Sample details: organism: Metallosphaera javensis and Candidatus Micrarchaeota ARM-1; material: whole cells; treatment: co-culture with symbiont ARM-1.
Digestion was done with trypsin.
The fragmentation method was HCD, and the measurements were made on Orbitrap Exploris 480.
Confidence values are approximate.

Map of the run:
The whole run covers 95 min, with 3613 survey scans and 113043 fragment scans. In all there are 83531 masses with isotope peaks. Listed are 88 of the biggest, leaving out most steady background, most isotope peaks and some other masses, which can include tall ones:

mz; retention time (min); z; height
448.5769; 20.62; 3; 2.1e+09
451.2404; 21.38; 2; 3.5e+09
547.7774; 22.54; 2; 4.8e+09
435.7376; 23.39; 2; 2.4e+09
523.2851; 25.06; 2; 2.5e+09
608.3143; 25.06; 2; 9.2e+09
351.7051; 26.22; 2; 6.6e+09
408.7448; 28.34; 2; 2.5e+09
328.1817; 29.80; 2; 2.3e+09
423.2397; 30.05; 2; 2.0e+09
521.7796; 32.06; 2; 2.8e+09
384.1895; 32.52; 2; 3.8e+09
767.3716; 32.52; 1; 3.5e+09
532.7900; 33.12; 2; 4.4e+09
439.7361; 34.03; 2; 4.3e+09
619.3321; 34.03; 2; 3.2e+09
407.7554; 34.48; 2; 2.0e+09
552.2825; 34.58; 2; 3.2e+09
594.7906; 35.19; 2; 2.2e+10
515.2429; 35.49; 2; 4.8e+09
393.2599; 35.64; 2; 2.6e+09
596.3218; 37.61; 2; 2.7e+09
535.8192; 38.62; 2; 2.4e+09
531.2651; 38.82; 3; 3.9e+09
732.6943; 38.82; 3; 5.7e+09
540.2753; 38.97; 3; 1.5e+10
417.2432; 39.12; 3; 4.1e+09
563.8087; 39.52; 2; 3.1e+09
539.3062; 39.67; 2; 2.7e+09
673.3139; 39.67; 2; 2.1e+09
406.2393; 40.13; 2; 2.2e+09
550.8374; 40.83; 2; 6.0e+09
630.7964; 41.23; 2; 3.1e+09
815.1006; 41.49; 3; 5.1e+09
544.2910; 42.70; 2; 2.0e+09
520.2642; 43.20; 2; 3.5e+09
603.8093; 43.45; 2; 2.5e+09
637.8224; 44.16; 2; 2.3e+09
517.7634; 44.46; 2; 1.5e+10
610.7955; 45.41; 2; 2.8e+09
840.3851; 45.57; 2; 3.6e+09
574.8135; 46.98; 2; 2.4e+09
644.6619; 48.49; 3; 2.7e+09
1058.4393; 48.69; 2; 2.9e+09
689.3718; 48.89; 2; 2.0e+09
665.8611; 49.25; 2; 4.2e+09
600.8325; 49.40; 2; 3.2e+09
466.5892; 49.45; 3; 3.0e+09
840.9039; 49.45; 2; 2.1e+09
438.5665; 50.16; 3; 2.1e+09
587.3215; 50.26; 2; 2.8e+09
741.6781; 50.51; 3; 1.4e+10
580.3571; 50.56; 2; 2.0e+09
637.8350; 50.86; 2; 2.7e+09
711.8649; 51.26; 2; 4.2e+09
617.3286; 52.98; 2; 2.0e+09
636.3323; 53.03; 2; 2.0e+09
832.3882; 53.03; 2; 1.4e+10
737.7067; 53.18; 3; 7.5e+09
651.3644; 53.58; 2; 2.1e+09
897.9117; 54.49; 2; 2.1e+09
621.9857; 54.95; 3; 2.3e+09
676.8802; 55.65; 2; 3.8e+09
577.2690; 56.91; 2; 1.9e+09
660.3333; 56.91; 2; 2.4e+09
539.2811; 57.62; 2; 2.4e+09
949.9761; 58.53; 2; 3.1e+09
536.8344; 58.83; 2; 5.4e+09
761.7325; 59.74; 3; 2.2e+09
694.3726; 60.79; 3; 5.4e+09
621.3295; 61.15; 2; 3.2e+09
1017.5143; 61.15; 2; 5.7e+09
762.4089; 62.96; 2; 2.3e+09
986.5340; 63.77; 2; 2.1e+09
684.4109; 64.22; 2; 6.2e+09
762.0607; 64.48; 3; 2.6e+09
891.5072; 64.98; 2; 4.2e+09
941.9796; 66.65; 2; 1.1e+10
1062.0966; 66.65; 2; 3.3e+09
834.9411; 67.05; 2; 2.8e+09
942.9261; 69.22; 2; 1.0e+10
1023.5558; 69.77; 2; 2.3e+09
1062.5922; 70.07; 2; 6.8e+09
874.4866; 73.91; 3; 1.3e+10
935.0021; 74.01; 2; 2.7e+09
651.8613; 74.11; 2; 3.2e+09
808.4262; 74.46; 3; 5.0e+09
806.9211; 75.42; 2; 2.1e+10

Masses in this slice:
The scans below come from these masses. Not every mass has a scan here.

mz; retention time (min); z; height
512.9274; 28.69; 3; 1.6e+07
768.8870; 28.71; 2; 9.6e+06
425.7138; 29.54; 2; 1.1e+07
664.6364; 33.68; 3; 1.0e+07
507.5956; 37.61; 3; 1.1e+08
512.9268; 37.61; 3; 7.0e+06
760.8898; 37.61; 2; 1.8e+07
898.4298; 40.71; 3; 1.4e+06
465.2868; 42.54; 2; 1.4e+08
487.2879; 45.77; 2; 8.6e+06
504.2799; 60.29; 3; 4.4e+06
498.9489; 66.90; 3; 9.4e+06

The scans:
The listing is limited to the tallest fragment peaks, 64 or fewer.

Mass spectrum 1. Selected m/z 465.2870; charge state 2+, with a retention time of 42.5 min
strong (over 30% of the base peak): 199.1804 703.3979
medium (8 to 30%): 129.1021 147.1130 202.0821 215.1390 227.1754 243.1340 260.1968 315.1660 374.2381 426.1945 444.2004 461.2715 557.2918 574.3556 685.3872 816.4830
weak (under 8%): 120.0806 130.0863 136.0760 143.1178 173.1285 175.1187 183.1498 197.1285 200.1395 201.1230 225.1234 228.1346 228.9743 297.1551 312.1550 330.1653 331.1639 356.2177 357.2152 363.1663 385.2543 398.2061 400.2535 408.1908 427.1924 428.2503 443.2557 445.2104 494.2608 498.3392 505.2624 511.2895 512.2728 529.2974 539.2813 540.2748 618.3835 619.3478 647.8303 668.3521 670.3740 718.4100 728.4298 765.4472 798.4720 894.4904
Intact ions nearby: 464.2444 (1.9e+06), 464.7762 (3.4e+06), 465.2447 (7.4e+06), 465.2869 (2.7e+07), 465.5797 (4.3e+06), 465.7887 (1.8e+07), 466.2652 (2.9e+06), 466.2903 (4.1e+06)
Peak identities: 147.1130 is y1, 260.1968 is y2, 374.2381 is y3, 461.2715 is y4, 574.3556 is y5, 703.3979 is y6, 816.4830 is y7, 227.1754 is b2, 356.2177 is b3, 670.3740 is b6, 129.1021 is y1-H2O, 130.0863 is y1-NH3, 357.2152 is y3-NH3, 685.3872 is y6-H2O, 798.4720 is y7-H2O, 765.4472 is b7-H2O, 199.1804 is a2, 173.1285 is int LS-CO, 200.1395 is int NI-CO, 201.1230 is int LS, 202.0821 is int SN, 215.1390 is int LE-CO, 225.1234 is int LE-H2O, 228.1346 is int NI, 243.1340 is int LE, 297.1551 is int LSN-H2O, 312.1550 is int ELS-H2O, 315.1660 is int LSN, 330.1653 is int ELS, 428.2503 is int LSNI
Potential peptides: {"LLELSNIK": "near certain, 99%"}

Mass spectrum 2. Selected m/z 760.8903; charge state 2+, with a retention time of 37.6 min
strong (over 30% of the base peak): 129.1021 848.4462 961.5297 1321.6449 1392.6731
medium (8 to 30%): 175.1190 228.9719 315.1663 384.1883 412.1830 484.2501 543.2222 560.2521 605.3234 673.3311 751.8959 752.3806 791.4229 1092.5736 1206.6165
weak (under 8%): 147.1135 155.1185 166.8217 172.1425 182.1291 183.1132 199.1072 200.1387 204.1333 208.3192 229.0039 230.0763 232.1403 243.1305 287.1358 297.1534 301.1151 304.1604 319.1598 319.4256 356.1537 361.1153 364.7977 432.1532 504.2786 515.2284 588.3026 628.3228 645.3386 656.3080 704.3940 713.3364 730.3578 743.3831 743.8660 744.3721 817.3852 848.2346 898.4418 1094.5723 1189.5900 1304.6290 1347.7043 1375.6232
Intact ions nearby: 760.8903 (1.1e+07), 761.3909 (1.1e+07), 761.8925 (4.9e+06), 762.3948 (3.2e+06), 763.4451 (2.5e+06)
Peak identities: 175.1190 is y1, 304.1604 is y2, 504.2786 is y4, 605.3234 is y5, 704.3940 is y6, 791.4229 is y7, 848.4462 is y8, 961.5297 is y9, 1092.5736 is y10, 1206.6165 is y11, 1321.6449 is y12, 1392.6731 is y13, 200.1387 is b2, 315.1663 is b3, 560.2521 is b5, 673.3311 is b6, 730.3578 is b7, 817.3852 is b8, 287.1358 is y2-NH3, 588.3026 is y5-NH3, 1189.5900 is y11-NH3, 1304.6290 is y12-NH3, 182.1291 is b2-H2O, 183.1132 is b2-NH3, 297.1534 is b3-H2O, 412.1830 is b4-NH3, 543.2222 is b5-NH3, 656.3080 is b6-NH3, 713.3364 is b7-NH3, 898.4418 is b9-H2O, 172.1425 is a2, 645.3386 is a6, 751.8959 is precursor-H2O 2+, 752.3806 is precursor-NH3 2+, 230.0763 is int DN, 301.1151 is int ADN, 361.1153 is int DNM, 432.1532 is int ADNM
Potential peptides: {"KADNMIGSVTSIER": "near certain, 99%"}

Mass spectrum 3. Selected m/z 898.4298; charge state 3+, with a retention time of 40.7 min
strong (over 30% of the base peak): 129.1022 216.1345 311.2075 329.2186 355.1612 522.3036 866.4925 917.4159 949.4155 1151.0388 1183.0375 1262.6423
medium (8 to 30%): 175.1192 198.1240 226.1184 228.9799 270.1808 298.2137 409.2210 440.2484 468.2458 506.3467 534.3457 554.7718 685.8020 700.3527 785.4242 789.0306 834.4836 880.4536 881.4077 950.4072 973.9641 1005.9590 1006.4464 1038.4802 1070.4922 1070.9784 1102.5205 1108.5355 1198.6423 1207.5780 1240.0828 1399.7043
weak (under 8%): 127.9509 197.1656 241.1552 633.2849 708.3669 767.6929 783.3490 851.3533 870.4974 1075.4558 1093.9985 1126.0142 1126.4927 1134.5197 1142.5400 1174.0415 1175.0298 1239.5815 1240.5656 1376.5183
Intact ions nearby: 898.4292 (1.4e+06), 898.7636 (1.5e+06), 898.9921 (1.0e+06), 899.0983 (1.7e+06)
Peak identities: 175.1192 is y1, 409.2210 is y3, 522.3036 is y4, 708.3669 is y6, 1108.5355 is y9, 554.7718 is y9 2+, 685.8020 is y11 2+, 851.3533 is y14 2+, 949.4155 is y16 2+, 1005.9590 is y17 2+, 1070.4922 is y18 2+, 1134.5197 is y19 2+, 1183.0375 is y20 2+, 789.0306 is y20 3+, 1239.5815 is y21 2+, 216.1345 is b2, 329.2186 is b3, 917.4159 is y16-CH4SO 2+, 973.9641 is y17-CH4SO 2+, 1038.4802 is y18-CH4SO 2+, 1151.0388 is y20-CH4SO 2+, 1174.0415 is y20-H2O 2+, 1207.5780 is y21-CH4SO 2+, 198.1240 is b2-H2O, 311.2075 is b3-H2O, 355.1612 is int PQE, 468.2458 is int LPQE, 1240.0828 is y21 2+ isotope
Potential peptides: {"SKLPQEIPVSEDM[Oxidation]DERDADIAYR": "near certain, 99%"}

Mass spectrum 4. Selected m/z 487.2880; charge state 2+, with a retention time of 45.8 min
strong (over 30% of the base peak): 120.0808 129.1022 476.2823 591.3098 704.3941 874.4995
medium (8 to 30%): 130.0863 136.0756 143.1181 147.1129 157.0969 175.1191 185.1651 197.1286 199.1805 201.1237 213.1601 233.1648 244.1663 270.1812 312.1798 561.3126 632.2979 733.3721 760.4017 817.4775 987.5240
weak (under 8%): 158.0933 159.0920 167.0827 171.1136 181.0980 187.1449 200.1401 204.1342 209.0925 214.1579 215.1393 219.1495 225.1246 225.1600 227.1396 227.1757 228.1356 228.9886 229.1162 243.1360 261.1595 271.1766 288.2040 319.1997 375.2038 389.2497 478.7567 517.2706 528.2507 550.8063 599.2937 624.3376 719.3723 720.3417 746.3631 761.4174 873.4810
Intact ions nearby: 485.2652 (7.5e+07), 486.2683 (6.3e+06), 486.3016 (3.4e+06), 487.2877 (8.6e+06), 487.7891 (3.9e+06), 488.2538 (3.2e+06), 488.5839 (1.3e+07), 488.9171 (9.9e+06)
Peak identities: 175.1191 is y1, 288.2040 is y2, 389.2497 is y3, 476.2823 is y4, 591.3098 is y5, 704.3941 is y6, 817.4775 is y7, 874.4995 is y8, 157.0969 is b2, 270.1812 is b3, 158.0933 is y1-NH3, 271.1766 is y2-NH3, 129.1022 is a2, 143.1181 is int GI-CO, 171.1136 is int GI, 187.1449 is int TL-CO, 197.1286 is int TL-H2O, 199.1805 is int IL-CO, 201.1237 is int LD-CO, 215.1393 is int TL, 227.1757 is int IL, 229.1162 is int LD
Potential peptides: {"VGILDSTLR": "near certain, 99%"}

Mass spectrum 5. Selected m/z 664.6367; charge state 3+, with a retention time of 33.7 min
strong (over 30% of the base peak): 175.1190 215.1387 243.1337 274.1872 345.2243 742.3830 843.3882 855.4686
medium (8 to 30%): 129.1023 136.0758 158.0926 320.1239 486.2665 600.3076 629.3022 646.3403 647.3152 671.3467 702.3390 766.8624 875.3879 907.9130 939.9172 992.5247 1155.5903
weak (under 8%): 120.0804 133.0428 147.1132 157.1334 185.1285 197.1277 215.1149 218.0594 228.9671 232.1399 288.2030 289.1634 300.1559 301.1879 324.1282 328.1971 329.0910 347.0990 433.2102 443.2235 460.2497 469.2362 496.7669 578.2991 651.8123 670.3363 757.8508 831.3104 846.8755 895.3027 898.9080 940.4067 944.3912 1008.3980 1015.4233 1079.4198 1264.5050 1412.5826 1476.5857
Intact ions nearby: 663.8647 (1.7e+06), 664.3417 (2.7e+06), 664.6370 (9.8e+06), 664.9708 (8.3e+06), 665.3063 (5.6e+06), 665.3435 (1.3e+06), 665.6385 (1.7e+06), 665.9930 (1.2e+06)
Peak identities: 175.1190 is y1, 274.1872 is y2, 486.2665 is y4, 600.3076 is y5, 671.3467 is y6, 742.3830 is y7, 855.4686 is y8, 992.5247 is y9, 496.7669 is y9 2+, 1155.5903 is y10, 578.2991 is y10 2+, 875.3879 is y15 2+, 939.9172 is y16 2+, 243.1337 is b2, 158.0926 is y1-NH3, 469.2362 is y4-NH3, 215.1387 is a2, 157.1334 is int LA-CO, 185.1285 is int LA, 133.0428 is imm C(cam), 136.0758 is imm Y
Potential peptides: {"LESC[Carbamidomethyl]DTMYHLAANPDVR": "near certain, 99%"}

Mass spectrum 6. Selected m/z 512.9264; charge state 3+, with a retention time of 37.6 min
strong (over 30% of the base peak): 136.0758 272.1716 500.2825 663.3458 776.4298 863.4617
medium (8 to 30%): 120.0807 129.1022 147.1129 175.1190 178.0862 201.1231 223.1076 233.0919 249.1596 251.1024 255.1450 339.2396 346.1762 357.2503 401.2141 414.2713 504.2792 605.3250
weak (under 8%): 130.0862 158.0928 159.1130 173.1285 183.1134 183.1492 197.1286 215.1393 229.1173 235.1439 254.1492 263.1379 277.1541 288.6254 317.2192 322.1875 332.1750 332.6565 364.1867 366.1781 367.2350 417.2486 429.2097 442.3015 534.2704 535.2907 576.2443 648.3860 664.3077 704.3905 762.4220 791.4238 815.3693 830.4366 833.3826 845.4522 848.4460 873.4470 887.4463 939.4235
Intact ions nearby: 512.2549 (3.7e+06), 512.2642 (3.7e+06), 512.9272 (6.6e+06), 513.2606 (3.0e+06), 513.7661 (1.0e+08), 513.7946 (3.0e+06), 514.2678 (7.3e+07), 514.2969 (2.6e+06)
Relative to scan 2, this peptide measures about 15.99 Da heavier. The peaks in common include scan 2's y1, y4, y5, y6, y7 and y8. Shifted by that mass: that scan's b5 to 576.2443, b8 to 833.3826.
Peak identities: 175.1190 is y1, 417.2486 is y3, 504.2792 is y4, 605.3250 is y5, 704.3905 is y6, 791.4238 is y7, 848.4460 is y8, 429.2097 is b4, 576.2443 is b5, 288.6254 is b5 2+, 833.3826 is b8, 158.0928 is y1-NH3, 830.4366 is y8-H2O, 183.1134 is b2-NH3, 815.3693 is b8-H2O, 401.2141 is a4
Potential peptides: {"KADNM[Oxidation]IGSVTSIER": "very likely, 90%"}

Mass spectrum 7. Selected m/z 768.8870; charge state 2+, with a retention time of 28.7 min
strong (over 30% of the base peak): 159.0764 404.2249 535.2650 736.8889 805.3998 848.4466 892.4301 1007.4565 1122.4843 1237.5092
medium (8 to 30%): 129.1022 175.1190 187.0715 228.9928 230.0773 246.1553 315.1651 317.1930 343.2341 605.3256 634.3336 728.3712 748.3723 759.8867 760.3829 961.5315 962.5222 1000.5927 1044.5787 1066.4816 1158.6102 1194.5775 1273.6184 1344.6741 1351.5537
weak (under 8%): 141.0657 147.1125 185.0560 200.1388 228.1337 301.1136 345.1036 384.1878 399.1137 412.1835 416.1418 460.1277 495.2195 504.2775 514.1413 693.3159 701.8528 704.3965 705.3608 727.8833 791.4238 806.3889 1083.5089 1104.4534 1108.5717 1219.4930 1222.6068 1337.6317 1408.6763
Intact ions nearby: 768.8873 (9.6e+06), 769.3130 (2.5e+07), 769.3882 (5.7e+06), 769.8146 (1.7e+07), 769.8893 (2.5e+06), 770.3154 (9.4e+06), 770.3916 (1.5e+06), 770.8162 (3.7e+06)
Same neutral mass as scan 6, in a different charge state, but 9 min earlier. Recurring here: scan 6's y1, y4, y5, y6, y7 and y8.
Peak identities: 175.1190 is y1, 504.2775 is y4, 605.3256 is y5, 704.3965 is y6, 791.4238 is y7, 848.4466 is y8, 961.5315 is y9, 1108.5717 is y10, 1222.6068 is y11, 1337.6317 is y12, 1408.6763 is y13, 200.1388 is b2, 315.1651 is b3, 1158.6102 is y11-CH4SO, 1344.6741 is y13-CH4SO, 412.1835 is b4-NH3, 736.8889 is precursor-CH4SO 2+, 759.8867 is precursor-H2O 2+, 760.3829 is precursor-NH3 2+
Potential peptides: {"KADNM[Oxidation]IGSVTSIER": "near certain, 99%"}
Likely co-fragmented peptide: DANDDDSGNVMSAAR (2+), giving 187.0715 is b2, 246.1553 is y2, 301.1136 is b3, 317.1930 is y3, 404.2249 is y4, 416.1418 is b4, 535.2650 is y5, 634.3336 is y6, 748.3723 is y7, 805.3998 is y8, 892.4301 is y9, 1007.4565 is y10, 1122.4843 is y11, 1237.5092 is y12, 1351.5537 is y13

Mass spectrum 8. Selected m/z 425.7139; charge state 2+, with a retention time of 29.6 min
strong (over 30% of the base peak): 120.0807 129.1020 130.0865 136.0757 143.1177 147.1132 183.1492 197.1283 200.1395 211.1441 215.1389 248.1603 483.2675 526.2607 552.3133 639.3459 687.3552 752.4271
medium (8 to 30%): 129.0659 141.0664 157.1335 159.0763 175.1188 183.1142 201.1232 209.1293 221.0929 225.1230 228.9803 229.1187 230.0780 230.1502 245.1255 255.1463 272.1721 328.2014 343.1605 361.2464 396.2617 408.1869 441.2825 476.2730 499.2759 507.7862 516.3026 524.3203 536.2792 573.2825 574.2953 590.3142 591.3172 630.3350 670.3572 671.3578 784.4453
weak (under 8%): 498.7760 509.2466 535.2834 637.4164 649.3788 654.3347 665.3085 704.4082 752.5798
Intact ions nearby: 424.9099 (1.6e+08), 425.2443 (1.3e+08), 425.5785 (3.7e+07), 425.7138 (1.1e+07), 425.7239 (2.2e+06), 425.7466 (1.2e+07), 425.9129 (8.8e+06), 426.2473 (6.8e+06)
Peak identities: 175.1188 is y1, 272.1721 is y2, 483.2675 is y4, 630.3350 is y5, 687.3552 is y6, 221.0929 is b2, 255.1463 is y2-NH3, 120.0807 is imm F, 136.0757 is imm Y
Potential peptides: {"YGFPNPR": "very likely, 95%"}

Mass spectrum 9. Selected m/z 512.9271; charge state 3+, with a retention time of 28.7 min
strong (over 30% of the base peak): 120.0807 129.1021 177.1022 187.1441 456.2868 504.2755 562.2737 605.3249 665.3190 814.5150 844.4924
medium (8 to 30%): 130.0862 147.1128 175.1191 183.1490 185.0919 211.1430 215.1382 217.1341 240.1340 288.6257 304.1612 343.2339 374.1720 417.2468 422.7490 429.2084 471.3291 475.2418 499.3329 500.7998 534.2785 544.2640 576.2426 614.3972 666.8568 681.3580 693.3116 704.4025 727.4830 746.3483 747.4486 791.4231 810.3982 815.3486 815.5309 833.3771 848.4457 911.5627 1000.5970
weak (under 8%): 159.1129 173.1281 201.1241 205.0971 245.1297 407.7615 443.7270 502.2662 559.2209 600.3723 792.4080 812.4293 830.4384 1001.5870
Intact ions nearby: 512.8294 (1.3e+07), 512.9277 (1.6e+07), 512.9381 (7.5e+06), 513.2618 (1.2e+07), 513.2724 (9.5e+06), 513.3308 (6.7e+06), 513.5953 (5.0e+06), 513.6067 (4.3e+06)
Same neutral mass as scan 7, at another charge and at about the same time. The peaks in common include that scan's y1, y4, y5, y7 and y8.
Peak identities: 175.1191 is y1, 304.1612 is y2, 417.2468 is y3, 504.2755 is y4, 605.3249 is y5, 791.4231 is y7, 848.4457 is y8, 429.2084 is b4, 576.2426 is b5, 288.6257 is b5 2+, 746.3483 is b7, 833.3771 is b8, 830.4384 is y8-H2O, 559.2209 is b5-NH3
Potential peptides: {"KADNM[Oxidation]IGSVTSIER": "near certain, 99%"}

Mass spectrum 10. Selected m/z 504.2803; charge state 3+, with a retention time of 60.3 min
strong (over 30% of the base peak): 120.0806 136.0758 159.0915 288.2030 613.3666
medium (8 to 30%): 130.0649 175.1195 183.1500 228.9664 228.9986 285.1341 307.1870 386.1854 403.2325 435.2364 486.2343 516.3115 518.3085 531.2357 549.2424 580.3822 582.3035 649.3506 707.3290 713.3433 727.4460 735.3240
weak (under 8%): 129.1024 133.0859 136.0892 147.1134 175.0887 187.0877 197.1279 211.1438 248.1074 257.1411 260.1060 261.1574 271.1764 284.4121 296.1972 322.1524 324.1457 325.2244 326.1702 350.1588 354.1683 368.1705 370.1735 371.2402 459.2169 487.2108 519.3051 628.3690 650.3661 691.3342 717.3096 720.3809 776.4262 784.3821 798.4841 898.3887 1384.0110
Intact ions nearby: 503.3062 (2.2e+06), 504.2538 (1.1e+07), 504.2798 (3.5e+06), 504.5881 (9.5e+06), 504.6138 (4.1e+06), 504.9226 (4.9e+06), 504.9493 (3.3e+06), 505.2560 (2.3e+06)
Peak identities: 175.1195 is y1, 322.1524 is y2, 435.2364 is y3, 582.3035 is y4, 713.3433 is y5, 784.3821 is y6, 325.2244 is b3, 580.3822 is b6, 727.4460 is b7, 798.4841 is b8, 371.2402 is y3-CH4SO, 518.3085 is y4-CH4SO, 649.3506 is y5-CH4SO, 720.3809 is y6-CH4SO, 120.0806 is imm F
Potential peptides: {"KPVVVGFAMFLM[Oxidation]R": "near certain, 99%"}
Likely co-fragmented peptide: HFTYWYPLDLR (3+), giving 285.1341 is b2, 288.2030 is y2, 516.3115 is y4, 549.2424 is b4, 613.3666 is y5, 735.3240 is b5, 776.4262 is y6, 898.3887 is b6

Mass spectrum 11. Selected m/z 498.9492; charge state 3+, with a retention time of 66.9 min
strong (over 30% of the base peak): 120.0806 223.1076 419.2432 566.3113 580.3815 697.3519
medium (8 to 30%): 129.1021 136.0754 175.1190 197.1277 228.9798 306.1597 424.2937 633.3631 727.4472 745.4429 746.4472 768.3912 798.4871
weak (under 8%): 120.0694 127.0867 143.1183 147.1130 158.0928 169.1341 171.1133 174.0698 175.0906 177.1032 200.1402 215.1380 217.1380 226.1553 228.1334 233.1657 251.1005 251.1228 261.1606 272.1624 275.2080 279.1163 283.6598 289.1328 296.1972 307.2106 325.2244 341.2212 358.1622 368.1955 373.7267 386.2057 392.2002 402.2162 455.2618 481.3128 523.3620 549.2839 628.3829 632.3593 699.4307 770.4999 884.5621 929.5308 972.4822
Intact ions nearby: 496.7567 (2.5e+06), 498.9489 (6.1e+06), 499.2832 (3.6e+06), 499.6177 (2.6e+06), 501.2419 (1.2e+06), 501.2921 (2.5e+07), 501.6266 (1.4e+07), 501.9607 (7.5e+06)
Relative to scan 10, this peptide measures about 15.99 Da lighter. The peaks in common include that scan's b3, b6, b7, b8 and y1. Moved by the same mass: that scan's y2 to 306.1597, y3 to 419.2432, y4 to 566.3113, y5 to 697.3519, y6 to 768.3912.
Peak identities: 175.1190 is y1, 306.1597 is y2, 419.2432 is y3, 566.3113 is y4, 283.6598 is y4 2+, 697.3519 is y5, 768.3912 is y6, 972.4822 is y8, 226.1553 is b2, 325.2244 is b3, 424.2937 is b4, 523.3620 is b5, 580.3815 is b6, 727.4472 is b7, 798.4871 is b8, 929.5308 is b9, 158.0928 is y1-NH3, 289.1328 is y2-NH3, 402.2162 is y3-NH3, 549.2839 is y4-NH3, 307.2106 is b3-H2O, 169.1341 is int PV-CO, 197.1277 is int PV, 233.1657 is int FL-CO, 251.1228 is int MF-CO, 261.1606 is int FL, 279.1163 is int MF, 296.1972 is int PVV, 392.2002 is int MFL, 120.0806 is imm F
Potential peptides: {"KPVVVGFAMFLMR": "near certain, 99%"}

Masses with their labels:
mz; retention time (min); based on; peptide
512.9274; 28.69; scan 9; KADNM[Oxidation]IGSVTSIER
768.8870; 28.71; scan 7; KADNM[Oxidation]IGSVTSIER
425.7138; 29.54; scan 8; YGFPNPR
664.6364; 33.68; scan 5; LESC[Carbamidomethyl]DTMYHLAANPDVR
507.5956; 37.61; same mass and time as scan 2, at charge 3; KADNMIGSVTSIER
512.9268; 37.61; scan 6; KADNM[Oxidation]IGSVTSIER
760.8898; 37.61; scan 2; KADNMIGSVTSIER
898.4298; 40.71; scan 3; SKLPQEIPVSEDM[Oxidation]DERDADIAYR
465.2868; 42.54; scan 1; LLELSNIK
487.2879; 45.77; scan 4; VGILDSTLR
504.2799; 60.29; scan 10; KPVVVGFAMFLM[Oxidation]R
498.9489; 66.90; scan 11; KPVVVGFAMFLMR